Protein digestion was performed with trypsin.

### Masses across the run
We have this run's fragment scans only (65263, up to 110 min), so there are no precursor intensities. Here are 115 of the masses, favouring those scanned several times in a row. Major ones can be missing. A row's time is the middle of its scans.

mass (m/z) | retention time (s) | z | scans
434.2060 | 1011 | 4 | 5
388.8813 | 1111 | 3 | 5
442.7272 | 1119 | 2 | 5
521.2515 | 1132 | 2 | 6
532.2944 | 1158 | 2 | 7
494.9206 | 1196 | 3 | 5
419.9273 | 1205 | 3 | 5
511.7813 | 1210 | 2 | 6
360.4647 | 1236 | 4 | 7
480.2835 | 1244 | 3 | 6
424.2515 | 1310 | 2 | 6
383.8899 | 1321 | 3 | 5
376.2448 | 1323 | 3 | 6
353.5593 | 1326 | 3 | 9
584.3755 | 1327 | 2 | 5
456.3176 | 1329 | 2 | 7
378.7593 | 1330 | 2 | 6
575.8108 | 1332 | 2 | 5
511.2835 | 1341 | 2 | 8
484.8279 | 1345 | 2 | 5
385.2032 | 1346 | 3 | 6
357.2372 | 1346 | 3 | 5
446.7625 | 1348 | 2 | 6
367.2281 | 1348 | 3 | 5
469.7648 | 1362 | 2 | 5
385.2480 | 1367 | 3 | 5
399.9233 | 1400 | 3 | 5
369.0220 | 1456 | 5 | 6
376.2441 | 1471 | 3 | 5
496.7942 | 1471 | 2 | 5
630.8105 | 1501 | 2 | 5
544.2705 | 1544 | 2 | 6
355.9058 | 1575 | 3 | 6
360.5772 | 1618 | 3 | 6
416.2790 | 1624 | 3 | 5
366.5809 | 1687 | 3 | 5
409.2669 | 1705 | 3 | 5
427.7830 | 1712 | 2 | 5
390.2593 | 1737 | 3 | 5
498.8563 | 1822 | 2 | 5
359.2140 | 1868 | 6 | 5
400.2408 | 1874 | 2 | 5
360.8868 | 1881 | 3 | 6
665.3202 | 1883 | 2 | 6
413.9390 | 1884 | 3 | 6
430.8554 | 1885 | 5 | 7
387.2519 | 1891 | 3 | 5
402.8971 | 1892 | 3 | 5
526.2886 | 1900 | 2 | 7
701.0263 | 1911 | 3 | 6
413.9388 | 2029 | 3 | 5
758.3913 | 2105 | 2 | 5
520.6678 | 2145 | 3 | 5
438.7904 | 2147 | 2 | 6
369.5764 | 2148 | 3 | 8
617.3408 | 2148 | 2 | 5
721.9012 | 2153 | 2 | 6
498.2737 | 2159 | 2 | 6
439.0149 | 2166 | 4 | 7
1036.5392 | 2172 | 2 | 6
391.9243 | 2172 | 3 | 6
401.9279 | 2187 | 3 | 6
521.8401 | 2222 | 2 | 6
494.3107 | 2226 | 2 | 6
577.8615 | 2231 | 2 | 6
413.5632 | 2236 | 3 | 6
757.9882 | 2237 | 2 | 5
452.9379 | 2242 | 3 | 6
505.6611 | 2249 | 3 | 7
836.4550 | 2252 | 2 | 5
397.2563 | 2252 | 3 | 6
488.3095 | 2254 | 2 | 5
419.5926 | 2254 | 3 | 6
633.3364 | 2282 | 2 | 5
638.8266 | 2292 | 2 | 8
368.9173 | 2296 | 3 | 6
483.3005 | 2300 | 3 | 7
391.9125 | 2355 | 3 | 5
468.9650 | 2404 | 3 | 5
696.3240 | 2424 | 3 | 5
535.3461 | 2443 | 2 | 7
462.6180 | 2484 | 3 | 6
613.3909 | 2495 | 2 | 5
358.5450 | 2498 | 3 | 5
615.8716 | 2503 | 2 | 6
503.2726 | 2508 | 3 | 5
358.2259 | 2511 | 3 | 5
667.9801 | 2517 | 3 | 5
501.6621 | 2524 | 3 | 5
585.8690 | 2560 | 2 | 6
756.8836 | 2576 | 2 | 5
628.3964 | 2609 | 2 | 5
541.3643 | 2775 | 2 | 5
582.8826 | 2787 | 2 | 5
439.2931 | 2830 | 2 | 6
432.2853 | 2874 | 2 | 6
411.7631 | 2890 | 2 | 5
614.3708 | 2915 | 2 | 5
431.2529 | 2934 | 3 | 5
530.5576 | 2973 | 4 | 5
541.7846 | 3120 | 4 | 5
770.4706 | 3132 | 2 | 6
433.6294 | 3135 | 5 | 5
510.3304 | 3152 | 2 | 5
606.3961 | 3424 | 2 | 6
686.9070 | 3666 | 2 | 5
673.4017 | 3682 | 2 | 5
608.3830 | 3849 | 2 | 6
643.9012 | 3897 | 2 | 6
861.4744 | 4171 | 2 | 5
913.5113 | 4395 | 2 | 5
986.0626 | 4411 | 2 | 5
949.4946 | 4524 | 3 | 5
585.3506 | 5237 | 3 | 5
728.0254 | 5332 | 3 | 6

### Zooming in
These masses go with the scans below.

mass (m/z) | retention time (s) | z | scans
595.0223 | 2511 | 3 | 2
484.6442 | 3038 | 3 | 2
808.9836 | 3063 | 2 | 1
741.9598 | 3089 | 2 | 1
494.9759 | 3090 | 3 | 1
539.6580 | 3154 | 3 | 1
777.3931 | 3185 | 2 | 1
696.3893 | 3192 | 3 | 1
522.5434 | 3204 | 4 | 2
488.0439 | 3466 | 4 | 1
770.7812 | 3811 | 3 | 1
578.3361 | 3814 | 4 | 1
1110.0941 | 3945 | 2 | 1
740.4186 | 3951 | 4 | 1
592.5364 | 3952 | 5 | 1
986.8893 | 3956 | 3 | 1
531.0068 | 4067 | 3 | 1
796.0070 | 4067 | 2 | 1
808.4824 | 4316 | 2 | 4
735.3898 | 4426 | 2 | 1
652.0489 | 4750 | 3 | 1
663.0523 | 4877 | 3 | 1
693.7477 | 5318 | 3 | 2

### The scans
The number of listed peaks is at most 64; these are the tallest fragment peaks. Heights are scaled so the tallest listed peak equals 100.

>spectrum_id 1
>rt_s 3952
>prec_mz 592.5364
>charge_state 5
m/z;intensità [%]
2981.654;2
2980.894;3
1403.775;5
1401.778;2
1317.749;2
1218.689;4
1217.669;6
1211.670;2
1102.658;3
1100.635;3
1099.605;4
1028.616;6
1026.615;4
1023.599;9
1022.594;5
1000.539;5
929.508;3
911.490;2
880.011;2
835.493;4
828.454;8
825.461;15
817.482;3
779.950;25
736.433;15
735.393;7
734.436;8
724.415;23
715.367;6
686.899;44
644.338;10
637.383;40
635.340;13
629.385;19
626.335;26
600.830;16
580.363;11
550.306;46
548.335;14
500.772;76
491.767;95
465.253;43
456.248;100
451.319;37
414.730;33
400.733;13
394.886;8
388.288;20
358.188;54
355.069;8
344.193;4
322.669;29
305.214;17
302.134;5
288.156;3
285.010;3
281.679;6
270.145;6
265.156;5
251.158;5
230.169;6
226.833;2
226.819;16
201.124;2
Top hit: (tmtpro)-SHDALTAVTSLSVDK(tmtpro)TSGEK(tmtpro) (very strong)
Fragment annotation:
451.32,y1
580.36,y2
637.38,y3
724.42,y4
825.46,y5
629.39,y6(2+)
686.90,y7(2+)
736.43,y8(2+)
779.95,y9(2+)
880.01,y11(2+)
265.16,b2(2+)
644.34,b3
322.67,b3(2+)
715.37,b4
358.19,b4(2+)
828.45,b5
414.73,b5(2+)
929.51,b6
465.25,b6(2+)
1000.54,b7
500.77,b7(2+)
1099.61,b8
550.31,b8(2+)
600.83,b9(2+)
281.68,y2-H2O(2+)
911.49,b6-H2O
456.25,b6-H2O(2+)
491.77,b7-H2O(2+)
635.34,b10-H2O(2+)
735.39,b12-H2O(2+)
201.12,VT internal
270.15,VTS-H2O internal
288.16,VTS internal
302.13,SVD internal
548.34,DK(tmtpro) internal
734.44,SVDK(tmtpro) internal
305.21,whole tag

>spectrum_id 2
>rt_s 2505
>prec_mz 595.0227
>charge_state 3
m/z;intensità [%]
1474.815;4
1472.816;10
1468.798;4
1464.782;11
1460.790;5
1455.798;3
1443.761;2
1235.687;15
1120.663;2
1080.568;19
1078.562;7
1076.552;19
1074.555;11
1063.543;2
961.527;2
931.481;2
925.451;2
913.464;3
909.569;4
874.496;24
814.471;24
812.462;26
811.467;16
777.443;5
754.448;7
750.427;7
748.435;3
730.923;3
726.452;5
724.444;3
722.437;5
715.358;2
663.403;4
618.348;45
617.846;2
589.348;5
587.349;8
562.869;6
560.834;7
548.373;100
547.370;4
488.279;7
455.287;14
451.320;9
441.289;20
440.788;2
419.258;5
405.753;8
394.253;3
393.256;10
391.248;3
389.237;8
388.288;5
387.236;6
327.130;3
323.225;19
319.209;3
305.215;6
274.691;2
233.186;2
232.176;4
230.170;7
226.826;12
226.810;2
Top hit: (tmtpro)-YYGK(tmtpro)DPK(tmtpro) (moderate)
Fragment annotation:
451.32,y1
548.37,y2
274.69,y2(2+)
663.40,y3
1120.66,b4
560.83,b4(2+)
1235.69,b5
618.35,b5(2+)
589.35,prec-NH3(3+)
305.22,whole tag

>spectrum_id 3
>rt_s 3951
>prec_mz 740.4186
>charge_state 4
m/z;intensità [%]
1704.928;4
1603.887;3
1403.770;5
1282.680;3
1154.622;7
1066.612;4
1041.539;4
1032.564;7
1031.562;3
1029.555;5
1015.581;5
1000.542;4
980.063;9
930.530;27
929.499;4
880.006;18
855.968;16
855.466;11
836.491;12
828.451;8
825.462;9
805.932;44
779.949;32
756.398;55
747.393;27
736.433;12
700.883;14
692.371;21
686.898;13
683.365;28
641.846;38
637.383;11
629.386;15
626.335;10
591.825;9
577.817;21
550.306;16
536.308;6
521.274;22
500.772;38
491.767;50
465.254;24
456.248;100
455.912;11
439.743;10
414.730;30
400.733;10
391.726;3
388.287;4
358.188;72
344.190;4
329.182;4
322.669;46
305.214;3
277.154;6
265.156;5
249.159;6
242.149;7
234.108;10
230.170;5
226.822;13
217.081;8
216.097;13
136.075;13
The same neutral mass as scan 1, in a different charge state and at about the same time. The peaks in common include scan 1's b8(2+), y3, y5, y6(2+), y7(2+), y8(2+), y9(2+) and y11(2+).
Top hit: (tmtpro)-SHDALTAVTSLSVDK(tmtpro)TSGEK(tmtpro) (very strong)
Fragment annotation:
637.38,y3
825.46,y5
629.39,y6(2+)
686.90,y7(2+)
736.43,y8(2+)
779.95,y9(2+)
836.49,y10(2+)
880.01,y11(2+)
930.53,y12(2+)
980.06,y13(2+)
1015.58,y14(2+)
265.16,b2(2+)
322.67,b3(2+)
358.19,b4(2+)
828.45,b5
414.73,b5(2+)
929.50,b6
465.25,b6(2+)
1000.54,b7
500.77,b7(2+)
550.31,b8(2+)
700.88,b11(2+)
456.25,b6-H2O(2+)
491.77,b7-H2O(2+)
591.83,b9-H2O(2+)
305.21,whole tag

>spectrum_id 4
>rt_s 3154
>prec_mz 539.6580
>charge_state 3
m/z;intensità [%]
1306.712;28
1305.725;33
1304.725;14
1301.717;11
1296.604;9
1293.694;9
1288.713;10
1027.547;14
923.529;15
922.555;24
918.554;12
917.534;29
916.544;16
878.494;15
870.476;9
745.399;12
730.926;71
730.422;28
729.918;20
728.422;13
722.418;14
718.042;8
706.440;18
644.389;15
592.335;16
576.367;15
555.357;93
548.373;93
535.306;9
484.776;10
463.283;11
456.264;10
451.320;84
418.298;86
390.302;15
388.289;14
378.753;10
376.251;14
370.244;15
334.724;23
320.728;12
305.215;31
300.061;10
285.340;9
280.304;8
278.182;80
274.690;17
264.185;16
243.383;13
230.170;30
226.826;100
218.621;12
Top hit: (tmtpro)-IHLAGDGTPK(tmtpro) (very strong)
Fragment annotation:
451.32,y1
548.37,y2
274.69,y2(2+)
706.44,y4
878.49,y6
418.30,b1
555.36,b2
278.18,b2(2+)
334.72,b3(2+)
370.24,b4(2+)
456.26,b6(2+)
484.78,b7(2+)
535.31,b8(2+)
390.30,a1
305.22,whole tag

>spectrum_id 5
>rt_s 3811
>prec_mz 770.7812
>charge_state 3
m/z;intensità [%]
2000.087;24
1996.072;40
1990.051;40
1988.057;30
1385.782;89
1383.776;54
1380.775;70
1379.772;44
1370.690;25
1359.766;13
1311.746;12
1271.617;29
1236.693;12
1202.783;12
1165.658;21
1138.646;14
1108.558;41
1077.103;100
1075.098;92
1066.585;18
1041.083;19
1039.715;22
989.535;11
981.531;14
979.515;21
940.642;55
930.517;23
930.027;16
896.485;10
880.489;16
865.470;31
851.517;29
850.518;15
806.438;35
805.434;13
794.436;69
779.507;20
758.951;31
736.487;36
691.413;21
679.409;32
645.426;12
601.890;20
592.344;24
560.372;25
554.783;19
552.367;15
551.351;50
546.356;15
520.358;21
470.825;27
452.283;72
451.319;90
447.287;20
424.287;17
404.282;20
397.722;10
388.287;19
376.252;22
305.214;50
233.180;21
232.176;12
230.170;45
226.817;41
Top hit: (tmtpro)-FVQDANEYVGK(tmtpro)K(tmtpro) (very strong)
Fragment annotation:
451.32,y1
940.64,y3
470.83,y3(2+)
1039.72,y4
520.36,y4(2+)
1202.78,y5
601.89,y5(2+)
758.95,y8(2+)
880.49,y10(2+)
930.03,y11(2+)
452.28,b1
551.35,b2
679.41,b3
794.44,b4
865.47,b5
979.52,b6
1108.56,b7
1271.62,b8
1370.69,b9
930.52,b11(2+)
424.29,a1
305.21,whole tag

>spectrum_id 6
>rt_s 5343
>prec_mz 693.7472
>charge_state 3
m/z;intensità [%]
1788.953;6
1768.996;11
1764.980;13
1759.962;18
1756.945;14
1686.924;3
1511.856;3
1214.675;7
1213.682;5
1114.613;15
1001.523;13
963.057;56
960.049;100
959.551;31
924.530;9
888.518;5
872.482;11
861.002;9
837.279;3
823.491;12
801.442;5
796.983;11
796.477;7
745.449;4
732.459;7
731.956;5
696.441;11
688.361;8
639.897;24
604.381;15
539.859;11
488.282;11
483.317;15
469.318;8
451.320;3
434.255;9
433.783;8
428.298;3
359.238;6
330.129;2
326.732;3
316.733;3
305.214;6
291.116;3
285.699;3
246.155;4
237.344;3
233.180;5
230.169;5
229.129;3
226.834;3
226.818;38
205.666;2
Top hit: (tmtpro)-EK(tmtpro)VLEALAEELAR (very strong)
Fragment annotation:
246.16,y2
359.24,y3
488.28,y4
688.36,y6
801.44,y7
872.48,y8
1001.52,y9
1114.61,y10
1213.68,y11
823.49,y12(2+)
434.26,b1
433.78,b2(2+)
483.32,b3(2+)
539.86,b4(2+)
604.38,b5(2+)
639.90,b6(2+)
696.44,b7(2+)
731.96,b8(2+)
796.48,b9(2+)
861.00,b10(2+)
229.13,y2-NH3
330.13,AEE internal
305.21,whole tag
732.46,b8(2+) iso1
796.98,b9(2+) iso1

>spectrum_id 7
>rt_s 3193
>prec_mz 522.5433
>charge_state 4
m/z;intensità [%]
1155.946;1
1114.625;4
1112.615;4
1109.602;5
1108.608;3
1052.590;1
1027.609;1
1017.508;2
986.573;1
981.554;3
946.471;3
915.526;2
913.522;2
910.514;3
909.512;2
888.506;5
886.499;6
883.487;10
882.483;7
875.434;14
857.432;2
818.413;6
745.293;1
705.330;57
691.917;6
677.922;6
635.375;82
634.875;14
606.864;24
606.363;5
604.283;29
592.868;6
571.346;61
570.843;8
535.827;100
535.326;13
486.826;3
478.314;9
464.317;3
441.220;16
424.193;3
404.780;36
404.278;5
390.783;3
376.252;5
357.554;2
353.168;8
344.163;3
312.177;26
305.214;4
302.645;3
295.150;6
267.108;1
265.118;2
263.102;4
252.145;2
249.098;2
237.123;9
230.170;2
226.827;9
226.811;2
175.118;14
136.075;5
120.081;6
Top hit: (tmtpro)-AK(tmtpro)FDAAGITYEHR (very strong)
Fragment annotation:
175.12,y1
312.18,y2
441.22,y3
604.28,y4
302.65,y4(2+)
705.33,y5
353.17,y5(2+)
818.41,y6
875.43,y7
946.47,y8
1017.51,y9
376.25,b1
404.78,b2(2+)
478.31,b3(2+)
535.83,b4(2+)
571.35,b5(2+)
606.86,b6(2+)
635.38,b7(2+)
691.92,b8(2+)
295.15,y2-NH3
424.19,y3-NH3
344.16,y5-H2O(2+)
857.43,y7-H2O
237.12,TY-CO internal
249.10,EH-H2O internal
263.10,FD internal
265.12,TY internal
267.11,EH internal
120.08,immonium F
136.08,immonium Y
305.21,whole tag

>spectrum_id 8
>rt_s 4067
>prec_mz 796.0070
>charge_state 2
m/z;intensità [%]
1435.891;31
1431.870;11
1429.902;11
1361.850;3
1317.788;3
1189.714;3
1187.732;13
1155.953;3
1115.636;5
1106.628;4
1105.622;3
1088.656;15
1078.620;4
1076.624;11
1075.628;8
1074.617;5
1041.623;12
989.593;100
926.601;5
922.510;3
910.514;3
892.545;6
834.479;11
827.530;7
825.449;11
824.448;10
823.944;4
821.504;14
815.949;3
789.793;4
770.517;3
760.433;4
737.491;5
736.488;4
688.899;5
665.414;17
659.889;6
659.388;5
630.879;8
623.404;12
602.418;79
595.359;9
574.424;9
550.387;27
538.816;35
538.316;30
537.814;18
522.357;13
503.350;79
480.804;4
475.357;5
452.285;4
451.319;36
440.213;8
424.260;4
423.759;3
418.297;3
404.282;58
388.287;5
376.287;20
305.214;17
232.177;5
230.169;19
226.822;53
Top hit: (tmtpro)-VVVPAGVDVK(tmtpro) (very strong)
Fragment annotation:
451.32,y1
550.39,y2
665.41,y3
821.50,y5
892.55,y6
989.59,y7
1088.66,y8
1187.73,y9
404.28,b1
503.35,b2
602.42,b3
827.53,b6
926.60,b7
1041.62,b8
376.29,a1
475.36,a2
574.42,a3
440.21,PAGVD internal
305.21,whole tag

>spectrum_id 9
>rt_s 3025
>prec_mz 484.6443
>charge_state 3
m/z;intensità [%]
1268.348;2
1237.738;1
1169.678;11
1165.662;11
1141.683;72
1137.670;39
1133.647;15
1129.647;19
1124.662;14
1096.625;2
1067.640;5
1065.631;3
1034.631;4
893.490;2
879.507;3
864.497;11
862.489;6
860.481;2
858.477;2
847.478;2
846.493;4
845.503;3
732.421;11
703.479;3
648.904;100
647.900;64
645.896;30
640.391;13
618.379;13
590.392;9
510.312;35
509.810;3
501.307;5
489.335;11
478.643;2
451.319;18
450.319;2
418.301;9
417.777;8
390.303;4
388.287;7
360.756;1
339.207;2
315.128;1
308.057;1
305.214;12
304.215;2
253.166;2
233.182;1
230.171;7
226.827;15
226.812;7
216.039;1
Top hit: (tmtpro)-LAENLRK(tmtpro) (very strong)
Fragment annotation:
451.32,y1
304.22,y2(2+)
360.76,y3(2+)
417.78,y4(2+)
1034.63,y6
418.30,b1
489.34,b2
618.38,b3
732.42,b4
845.50,b5
501.31,b6(2+)
703.48,y3-NH3
390.30,a1
478.64,prec-H2O(3+)
305.21,whole tag

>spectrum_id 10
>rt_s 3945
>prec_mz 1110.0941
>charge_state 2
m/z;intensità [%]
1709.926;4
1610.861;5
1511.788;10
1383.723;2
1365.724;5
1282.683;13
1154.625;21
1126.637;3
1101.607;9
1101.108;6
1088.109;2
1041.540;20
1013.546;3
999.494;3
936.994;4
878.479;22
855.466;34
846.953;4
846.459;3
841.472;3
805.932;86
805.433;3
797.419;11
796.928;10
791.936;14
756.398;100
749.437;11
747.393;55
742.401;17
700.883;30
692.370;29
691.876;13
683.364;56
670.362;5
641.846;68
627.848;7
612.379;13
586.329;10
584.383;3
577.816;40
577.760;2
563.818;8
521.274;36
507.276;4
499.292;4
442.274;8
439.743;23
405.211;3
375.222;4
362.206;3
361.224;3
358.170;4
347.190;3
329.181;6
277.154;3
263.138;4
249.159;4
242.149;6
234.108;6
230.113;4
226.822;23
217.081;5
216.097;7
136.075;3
Top hit: (tmtpro)-HGLHEYLQTQVVYLQS (very strong)
Fragment annotation:
234.11,y2
347.19,y3
442.27,b1
499.29,b2
612.38,b3
749.44,b4
878.48,b5
1041.54,b6
1154.63,b7
1282.68,b8
641.85,b8(2+)
1383.72,b9
692.37,b9(2+)
1511.79,b10
756.40,b10(2+)
1610.86,b11
805.93,b11(2+)
1709.93,b12
855.47,b12(2+)
936.99,b13(2+)
216.10,y2-H2O
217.08,y2-NH3
329.18,y3-H2O
1365.72,b9-H2O
683.36,b9-H2O(2+)
747.39,b10-H2O(2+)
796.93,b11-H2O(2+)
797.42,b11-NH3(2+)
846.46,b12-H2O(2+)
846.95,b12-NH3(2+)
584.38,a3
1013.55,a6
1126.64,a7
230.11,QT internal
242.15,LQ internal
249.16,YL-CO internal
263.14,VY internal
277.15,YL internal
358.17,QTQ internal
362.21,VVY internal
405.21,YLQ internal
136.08,immonium Y

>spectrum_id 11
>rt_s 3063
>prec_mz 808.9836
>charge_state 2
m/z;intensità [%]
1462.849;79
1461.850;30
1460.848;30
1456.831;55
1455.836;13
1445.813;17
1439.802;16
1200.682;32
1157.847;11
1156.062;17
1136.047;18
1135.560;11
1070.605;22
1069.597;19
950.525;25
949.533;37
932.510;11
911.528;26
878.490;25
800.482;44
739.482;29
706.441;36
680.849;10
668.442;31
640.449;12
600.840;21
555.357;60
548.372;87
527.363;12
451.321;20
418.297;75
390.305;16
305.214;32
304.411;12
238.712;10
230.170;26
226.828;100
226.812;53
The same neutral mass as scan 4, in a different charge state, but 2 min earlier. Recurring here: that scan's b1, b2, y1, y2, y4 and y6.
Top hit: (tmtpro)-IHLAGDGTPK(tmtpro) (very strong)
Fragment annotation:
451.32,y1
548.37,y2
706.44,y4
878.49,y6
949.53,y7
418.30,b1
555.36,b2
668.44,b3
739.48,b4
911.53,b6
1069.60,b8
390.31,a1
527.36,a2
640.45,a3
305.21,whole tag
1070.61,b8 iso1

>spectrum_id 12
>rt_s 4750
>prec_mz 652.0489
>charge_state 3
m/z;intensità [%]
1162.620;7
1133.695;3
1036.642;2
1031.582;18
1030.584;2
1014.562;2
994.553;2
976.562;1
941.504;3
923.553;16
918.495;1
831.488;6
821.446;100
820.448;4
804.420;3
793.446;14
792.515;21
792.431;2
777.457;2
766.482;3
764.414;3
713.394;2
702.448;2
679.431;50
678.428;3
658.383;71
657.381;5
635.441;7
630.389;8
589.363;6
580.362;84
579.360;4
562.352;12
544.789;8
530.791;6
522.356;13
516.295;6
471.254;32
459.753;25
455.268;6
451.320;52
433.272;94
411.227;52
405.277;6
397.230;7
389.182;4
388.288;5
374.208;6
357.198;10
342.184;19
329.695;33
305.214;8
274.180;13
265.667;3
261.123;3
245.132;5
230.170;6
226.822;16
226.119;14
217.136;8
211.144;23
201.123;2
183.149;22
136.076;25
Top hit: (tmtpro)-QPQYPIMLVEK(tmtpro) (very strong)
Fragment annotation:
451.32,y1
580.36,y2
679.43,y3
792.52,y4
923.55,y5
1036.64,y6
1133.70,y7
433.27,b1
658.38,b3
821.45,b4
918.50,b5
1031.58,b6
1162.62,b7
562.35,y2-H2O
804.42,b4-NH3
1014.56,b6-NH3
405.28,a1
630.39,a3
793.45,a4
183.15,PI-CO internal
211.14,PI internal
217.14,IM-CO internal
226.12,PQ internal
245.13,IM internal
261.12,YP internal
342.18,PIM internal
374.21,YPI internal
389.18,PQY internal
455.27,PIML internal
136.08,immonium Y
305.21,whole tag
Probable co-eluting peptide: (tmtpro)-IGNIEYISDK(tmtpro)EVLAK(tmtpro) (4+, m/z 651.89): y2 522.36, b3 589.36, y3 635.44, b4 702.45, b5 831.49, b6 994.55

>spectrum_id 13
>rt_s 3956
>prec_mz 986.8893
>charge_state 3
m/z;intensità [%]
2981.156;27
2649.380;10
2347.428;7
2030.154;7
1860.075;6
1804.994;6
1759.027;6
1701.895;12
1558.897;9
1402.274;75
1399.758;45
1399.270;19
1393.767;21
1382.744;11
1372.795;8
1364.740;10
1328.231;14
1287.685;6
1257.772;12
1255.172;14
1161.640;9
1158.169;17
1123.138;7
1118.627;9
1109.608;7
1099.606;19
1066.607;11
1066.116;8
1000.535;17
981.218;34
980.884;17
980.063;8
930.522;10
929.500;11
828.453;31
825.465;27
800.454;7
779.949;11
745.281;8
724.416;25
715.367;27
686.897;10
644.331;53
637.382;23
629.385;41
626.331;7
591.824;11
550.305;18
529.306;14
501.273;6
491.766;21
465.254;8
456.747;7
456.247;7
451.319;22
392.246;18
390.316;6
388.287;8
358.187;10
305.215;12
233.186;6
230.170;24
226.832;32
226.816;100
Same neutral mass as scan 1, in a different charge state and at about the same time. Shared peaks include that scan's b8(2+), y1, y3, y4, y5, y6(2+), y7(2+) and y9(2+).
Top hit: (tmtpro)-SHDALTAVTSLSVDK(tmtpro)TSGEK(tmtpro) (very strong)
Fragment annotation:
451.32,y1
637.38,y3
724.42,y4
825.47,y5
1257.77,y6
629.39,y6(2+)
1372.80,y7
686.90,y7(2+)
1558.90,y9
779.95,y9(2+)
930.52,y12(2+)
980.06,y13(2+)
2030.15,y14
1066.12,y15(2+)
1158.17,y17(2+)
392.25,b1
529.31,b2
644.33,b3
715.37,b4
358.19,b4(2+)
828.45,b5
929.50,b6
465.25,b6(2+)
1000.54,b7
1099.61,b8
550.31,b8(2+)
1287.69,b10
1701.90,b14
1161.64,b17(2+)
456.25,b6-H2O(2+)
491.77,b7-H2O(2+)
591.82,b9-H2O(2+)
1382.74,b11-H2O
1109.61,b16-NH3(2+)
800.45,a5
980.88,prec-H2O(3+)
981.22,prec-NH3(3+)
305.22,whole tag
456.75,b6-H2O(2+) iso1

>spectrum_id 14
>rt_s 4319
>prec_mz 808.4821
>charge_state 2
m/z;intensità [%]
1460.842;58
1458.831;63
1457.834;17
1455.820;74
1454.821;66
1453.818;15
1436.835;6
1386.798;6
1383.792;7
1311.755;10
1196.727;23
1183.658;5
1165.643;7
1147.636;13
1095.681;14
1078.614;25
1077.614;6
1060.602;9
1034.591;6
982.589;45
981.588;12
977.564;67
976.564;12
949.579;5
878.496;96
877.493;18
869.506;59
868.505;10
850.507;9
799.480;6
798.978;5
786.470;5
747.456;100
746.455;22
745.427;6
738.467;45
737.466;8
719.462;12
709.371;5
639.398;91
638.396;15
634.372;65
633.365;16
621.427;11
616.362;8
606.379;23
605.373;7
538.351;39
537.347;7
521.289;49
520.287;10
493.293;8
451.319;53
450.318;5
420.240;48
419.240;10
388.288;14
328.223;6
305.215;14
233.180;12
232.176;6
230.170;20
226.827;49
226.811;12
Top hit: (tmtpro)-DTILMVTSK(tmtpro) (very strong)
Fragment annotation:
451.32,y1
538.35,y2
639.40,y3
738.47,y4
869.51,y5
982.59,y6
1095.68,y7
1196.73,y8
420.24,b1
521.29,b2
634.37,b3
747.46,b4
878.50,b5
977.56,b6
1078.61,b7
1165.64,b8
616.36,b3-H2O
1060.60,b7-H2O
1147.64,b8-H2O
493.29,a2
606.38,a3
719.46,a4
850.51,a5
799.48,prec-H2O(2+)
328.22,TIL internal
305.22,whole tag

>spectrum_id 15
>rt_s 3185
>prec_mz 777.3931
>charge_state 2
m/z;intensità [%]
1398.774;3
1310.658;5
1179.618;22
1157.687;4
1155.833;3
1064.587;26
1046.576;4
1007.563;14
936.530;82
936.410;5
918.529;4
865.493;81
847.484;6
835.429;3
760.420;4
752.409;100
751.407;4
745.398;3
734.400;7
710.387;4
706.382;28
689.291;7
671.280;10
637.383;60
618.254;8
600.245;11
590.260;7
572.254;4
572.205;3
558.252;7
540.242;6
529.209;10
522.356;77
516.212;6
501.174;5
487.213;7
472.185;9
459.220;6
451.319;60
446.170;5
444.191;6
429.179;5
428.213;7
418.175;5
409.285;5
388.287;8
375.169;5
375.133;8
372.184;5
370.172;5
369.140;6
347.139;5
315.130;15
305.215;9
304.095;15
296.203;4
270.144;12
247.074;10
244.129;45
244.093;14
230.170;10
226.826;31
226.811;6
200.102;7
Top hit: SGVMDGAALDDAK(tmtpro) (very strong)
Fragment annotation:
451.32,y1
522.36,y2
637.38,y3
752.41,y4
865.49,y5
936.53,y6
1007.56,y7
1064.59,y8
1179.62,y9
1310.66,y10
244.13,b3
375.17,b4
618.25,b7
689.29,b8
734.40,y4-H2O
847.48,y5-H2O
1046.58,y8-H2O
472.19,b5-H2O
529.21,b6-H2O
600.25,b7-H2O
671.28,b8-H2O
590.26,a7
200.10,GAA internal
244.09,DGA internal
247.07,MD internal
304.10,MDG internal
315.13,DGAA internal
375.13,MDGA internal
305.22,whole tag

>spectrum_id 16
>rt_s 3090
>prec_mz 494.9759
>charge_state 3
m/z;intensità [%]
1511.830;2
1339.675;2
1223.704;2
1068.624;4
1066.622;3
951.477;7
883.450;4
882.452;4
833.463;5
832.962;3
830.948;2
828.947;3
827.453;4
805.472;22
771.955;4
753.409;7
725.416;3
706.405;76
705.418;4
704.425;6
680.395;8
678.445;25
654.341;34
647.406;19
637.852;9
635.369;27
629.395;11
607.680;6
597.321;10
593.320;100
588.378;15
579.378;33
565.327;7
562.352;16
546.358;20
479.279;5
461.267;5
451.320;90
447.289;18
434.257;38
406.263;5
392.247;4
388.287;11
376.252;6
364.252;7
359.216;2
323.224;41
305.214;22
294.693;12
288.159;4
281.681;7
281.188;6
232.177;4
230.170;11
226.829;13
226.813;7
Top hit: (tmtpro)-SSNLVVQK(tmtpro) (very strong)
Fragment annotation:
451.32,y1
579.38,y2
678.45,y3
392.25,b1
479.28,b2
593.32,b3
706.41,b4
805.47,b5
562.35,y2-NH3
281.68,y2-NH3(2+)
461.27,b2-H2O
364.25,a1
565.33,a3
305.21,whole tag

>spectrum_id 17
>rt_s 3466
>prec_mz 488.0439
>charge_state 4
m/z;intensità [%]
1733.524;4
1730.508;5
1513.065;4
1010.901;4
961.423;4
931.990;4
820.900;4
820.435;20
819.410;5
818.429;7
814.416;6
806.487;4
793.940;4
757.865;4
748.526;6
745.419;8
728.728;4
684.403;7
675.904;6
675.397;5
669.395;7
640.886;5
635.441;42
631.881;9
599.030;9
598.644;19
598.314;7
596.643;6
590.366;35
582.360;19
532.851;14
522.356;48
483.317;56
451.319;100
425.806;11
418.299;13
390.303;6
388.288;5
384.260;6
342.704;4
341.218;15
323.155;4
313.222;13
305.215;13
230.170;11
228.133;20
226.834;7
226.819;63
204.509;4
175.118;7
Top hit: (tmtpro)-LK(tmtpro)DVDTSMK(tmtpro) (very strong)
Fragment annotation:
451.32,y1
582.36,y2
669.40,y3
418.30,b1
425.81,b2(2+)
483.32,b3(2+)
532.85,b4(2+)
590.37,b5(2+)
640.89,b6(2+)
684.40,b7(2+)
631.88,b6-H2O(2+)
675.40,b7-H2O(2+)
390.30,a1
305.22,whole tag
675.90,b7-H2O(2+) iso1

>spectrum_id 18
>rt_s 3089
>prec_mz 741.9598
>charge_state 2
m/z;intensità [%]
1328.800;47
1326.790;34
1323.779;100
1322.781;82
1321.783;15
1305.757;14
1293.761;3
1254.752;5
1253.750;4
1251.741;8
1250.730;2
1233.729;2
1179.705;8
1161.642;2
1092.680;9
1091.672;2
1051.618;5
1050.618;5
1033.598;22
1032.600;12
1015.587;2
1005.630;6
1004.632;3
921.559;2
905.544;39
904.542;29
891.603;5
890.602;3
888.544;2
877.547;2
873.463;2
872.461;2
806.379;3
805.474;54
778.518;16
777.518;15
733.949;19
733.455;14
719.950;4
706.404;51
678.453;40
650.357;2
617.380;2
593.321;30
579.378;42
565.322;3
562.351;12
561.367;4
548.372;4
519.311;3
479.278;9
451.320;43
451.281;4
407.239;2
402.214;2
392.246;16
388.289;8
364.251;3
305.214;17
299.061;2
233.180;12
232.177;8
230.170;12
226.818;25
Same neutral mass as scan 16, at another charge and at about the same time. The peaks in common include scan 16's b1, b2, b3, b4, b5, y1, y2 and y3.
Top hit: (tmtpro)-SSNLVVQK(tmtpro) (very strong)
Fragment annotation:
451.32,y1
579.38,y2
678.45,y3
777.52,y4
890.60,y5
1091.67,y7
392.25,b1
479.28,b2
593.32,b3
706.40,b4
805.47,b5
904.54,b6
1032.60,b7
561.37,y2-H2O
562.35,y2-NH3
364.25,a1
451.28,a2
565.32,a3
305.21,whole tag

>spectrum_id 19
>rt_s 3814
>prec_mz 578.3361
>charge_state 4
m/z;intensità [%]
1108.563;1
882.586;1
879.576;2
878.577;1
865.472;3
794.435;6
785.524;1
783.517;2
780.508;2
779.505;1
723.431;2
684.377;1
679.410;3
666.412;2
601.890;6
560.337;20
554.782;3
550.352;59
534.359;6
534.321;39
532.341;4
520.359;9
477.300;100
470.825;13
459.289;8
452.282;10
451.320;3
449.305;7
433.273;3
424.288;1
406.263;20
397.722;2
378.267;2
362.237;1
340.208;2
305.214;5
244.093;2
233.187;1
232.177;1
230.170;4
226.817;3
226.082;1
Same neutral mass as scan 5, in a different charge state and at about the same time. Recurring here: scan 5's b3, b4, b5, b7, y1, y3(2+), y4(2+) and y5(2+).
Top hit: (tmtpro)-FVQDANEYVGK(tmtpro)K(tmtpro) (very strong)
Fragment annotation:
451.32,y1
470.83,y3(2+)
520.36,y4(2+)
601.89,y5(2+)
666.41,y6(2+)
723.43,y7(2+)
452.28,b1
679.41,b3
794.44,b4
865.47,b5
1108.56,b7
424.29,a1
305.21,whole tag

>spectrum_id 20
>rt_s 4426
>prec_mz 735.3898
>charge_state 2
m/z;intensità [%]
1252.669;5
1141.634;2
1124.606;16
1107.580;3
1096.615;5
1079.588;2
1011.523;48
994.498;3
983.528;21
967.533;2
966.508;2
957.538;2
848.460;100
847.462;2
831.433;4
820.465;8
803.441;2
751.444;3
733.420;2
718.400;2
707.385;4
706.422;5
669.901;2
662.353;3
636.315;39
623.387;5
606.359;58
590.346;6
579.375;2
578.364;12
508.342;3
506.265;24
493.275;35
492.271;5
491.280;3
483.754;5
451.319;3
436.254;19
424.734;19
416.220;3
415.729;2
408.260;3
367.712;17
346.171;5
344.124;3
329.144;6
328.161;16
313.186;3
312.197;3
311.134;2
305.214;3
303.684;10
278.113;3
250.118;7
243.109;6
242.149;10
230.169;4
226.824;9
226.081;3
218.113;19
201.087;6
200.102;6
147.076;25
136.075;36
Top hit: (tmtpro)-MGLQNYLQAQ (very strong)
Fragment annotation:
147.08,y1
218.11,y2
346.17,y3
436.25,b1
493.28,b2
606.36,b3
848.46,b5
1011.52,b6
1124.61,b7
1252.67,b8
200.10,y2-H2O
201.09,y2-NH3
328.16,y3-H2O
329.14,y3-NH3
831.43,b5-NH3
994.50,b6-NH3
1107.58,b7-NH3
408.26,a1
578.36,a3
820.47,a5
983.53,a6
1096.62,a7
242.15,LQ internal
243.11,QN internal
250.12,NY-CO internal
278.11,NY internal
313.19,LQA internal
136.08,immonium Y
305.21,whole tag

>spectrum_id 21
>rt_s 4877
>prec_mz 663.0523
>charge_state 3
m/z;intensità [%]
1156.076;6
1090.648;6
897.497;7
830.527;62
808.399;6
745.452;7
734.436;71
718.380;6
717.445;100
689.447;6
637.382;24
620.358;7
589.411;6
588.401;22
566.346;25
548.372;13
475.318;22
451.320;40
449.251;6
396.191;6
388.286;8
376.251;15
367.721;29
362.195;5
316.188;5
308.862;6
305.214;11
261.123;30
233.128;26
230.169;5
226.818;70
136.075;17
Top hit: (tmtpro)-AVIEIPYYPADK(tmtpro) (very strong)
Fragment annotation:
451.32,y1
566.35,y2
637.38,y3
734.44,y4
367.72,y4(2+)
897.50,y5
449.25,y5(2+)
376.25,b1
475.32,b2
588.40,b3
717.45,b4
830.53,b5
1090.65,b7
620.36,y3-NH3
689.45,a4
233.13,PY-CO internal
261.12,PY internal
136.08,immonium Y
305.21,whole tag

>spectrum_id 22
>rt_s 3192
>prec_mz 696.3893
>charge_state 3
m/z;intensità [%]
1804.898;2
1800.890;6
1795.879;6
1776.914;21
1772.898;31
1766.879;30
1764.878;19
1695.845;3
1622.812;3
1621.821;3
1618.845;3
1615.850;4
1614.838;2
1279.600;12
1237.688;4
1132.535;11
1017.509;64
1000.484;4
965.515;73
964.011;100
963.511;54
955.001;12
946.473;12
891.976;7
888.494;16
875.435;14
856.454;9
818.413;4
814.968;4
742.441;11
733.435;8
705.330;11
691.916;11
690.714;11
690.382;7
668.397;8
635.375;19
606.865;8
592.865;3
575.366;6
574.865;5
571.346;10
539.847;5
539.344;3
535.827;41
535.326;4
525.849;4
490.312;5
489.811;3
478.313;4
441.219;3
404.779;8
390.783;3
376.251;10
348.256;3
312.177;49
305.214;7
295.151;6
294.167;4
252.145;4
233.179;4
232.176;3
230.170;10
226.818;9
The same neutral mass as scan 7, in a different charge state and at about the same time. Recurring here: scan 7's b8(2+), y2, y3, y5, y6, y7, y8 and y9.
Top hit: (tmtpro)-AK(tmtpro)FDAAGITYEHR (very strong)
Fragment annotation:
312.18,y2
441.22,y3
705.33,y5
818.41,y6
875.44,y7
946.47,y8
1017.51,y9
1132.54,y10
1279.60,y11
856.45,y12(2+)
376.25,b1
404.78,b2(2+)
478.31,b3(2+)
535.83,b4(2+)
571.35,b5(2+)
606.87,b6(2+)
635.38,b7(2+)
691.92,b8(2+)
742.44,b9(2+)
888.49,b11(2+)
294.17,y2-H2O
295.15,y2-NH3
1000.48,y9-NH3
733.44,b9-H2O(2+)
814.97,b10-H2O(2+)
348.26,a1
690.38,prec-H2O(3+)
690.71,prec-NH3(3+)
305.21,whole tag

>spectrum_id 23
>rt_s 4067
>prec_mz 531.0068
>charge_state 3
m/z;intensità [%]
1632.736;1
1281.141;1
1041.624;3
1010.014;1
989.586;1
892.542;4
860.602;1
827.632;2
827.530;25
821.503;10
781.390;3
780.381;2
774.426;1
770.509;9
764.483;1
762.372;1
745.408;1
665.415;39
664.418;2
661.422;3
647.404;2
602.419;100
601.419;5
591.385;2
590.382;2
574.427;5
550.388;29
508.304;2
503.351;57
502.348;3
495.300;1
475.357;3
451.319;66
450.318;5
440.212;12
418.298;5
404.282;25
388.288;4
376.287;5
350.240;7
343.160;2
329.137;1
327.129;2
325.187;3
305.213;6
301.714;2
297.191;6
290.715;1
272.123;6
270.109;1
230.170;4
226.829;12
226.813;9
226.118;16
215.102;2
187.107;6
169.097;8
The same neutral mass as scan 8, in a different charge state and at about the same time. Recurring here: scan 8's b6, b8, y1, y2, y3, y5, y6 and y7.
Top hit: (tmtpro)-VVVPAGVDVK(tmtpro) (very strong)
Fragment annotation:
451.32,y1
550.39,y2
665.42,y3
764.48,y4
821.50,y5
892.54,y6
989.59,y7
495.30,y7(2+)
404.28,b1
503.35,b2
602.42,b3
770.51,b5
827.53,b6
1041.62,b8
647.40,y3-H2O
376.29,a1
475.36,a2
574.43,a3
169.10,PA internal
187.11,VD-CO internal
215.10,VD internal
226.12,PAG internal
272.12,GVD internal
325.19,VPAG internal
343.16,AGVD internal
440.21,PAGVD internal
305.21,whole tag

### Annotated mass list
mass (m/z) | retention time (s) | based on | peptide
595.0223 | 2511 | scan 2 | (tmtpro)-YYGK(tmtpro)DPK(tmtpro) (uncertain)
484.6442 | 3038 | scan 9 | (tmtpro)-LAENLRK(tmtpro)
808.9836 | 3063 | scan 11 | (tmtpro)-IHLAGDGTPK(tmtpro)
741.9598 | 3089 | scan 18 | (tmtpro)-SSNLVVQK(tmtpro)
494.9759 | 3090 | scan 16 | (tmtpro)-SSNLVVQK(tmtpro)
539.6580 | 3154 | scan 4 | (tmtpro)-IHLAGDGTPK(tmtpro)
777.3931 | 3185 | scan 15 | SGVMDGAALDDAK(tmtpro)
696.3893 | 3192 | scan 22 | (tmtpro)-AK(tmtpro)FDAAGITYEHR
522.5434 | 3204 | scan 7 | (tmtpro)-AK(tmtpro)FDAAGITYEHR
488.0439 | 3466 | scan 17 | (tmtpro)-LK(tmtpro)DVDTSMK(tmtpro)
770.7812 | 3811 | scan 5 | (tmtpro)-FVQDANEYVGK(tmtpro)K(tmtpro)
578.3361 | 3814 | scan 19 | (tmtpro)-FVQDANEYVGK(tmtpro)K(tmtpro)
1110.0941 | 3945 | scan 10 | (tmtpro)-HGLHEYLQTQVVYLQS
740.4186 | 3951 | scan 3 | (tmtpro)-SHDALTAVTSLSVDK(tmtpro)TSGEK(tmtpro)
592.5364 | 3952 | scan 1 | (tmtpro)-SHDALTAVTSLSVDK(tmtpro)TSGEK(tmtpro)
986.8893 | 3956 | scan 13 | (tmtpro)-SHDALTAVTSLSVDK(tmtpro)TSGEK(tmtpro)
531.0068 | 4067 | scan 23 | (tmtpro)-VVVPAGVDVK(tmtpro)
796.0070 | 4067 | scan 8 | (tmtpro)-VVVPAGVDVK(tmtpro)
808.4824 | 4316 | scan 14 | (tmtpro)-DTILMVTSK(tmtpro)
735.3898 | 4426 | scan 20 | (tmtpro)-MGLQNYLQAQ
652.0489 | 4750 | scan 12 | (tmtpro)-QPQYPIMLVEK(tmtpro)
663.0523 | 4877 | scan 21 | (tmtpro)-AVIEIPYYPADK(tmtpro)
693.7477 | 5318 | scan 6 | (tmtpro)-EK(tmtpro)VLEALAEELAR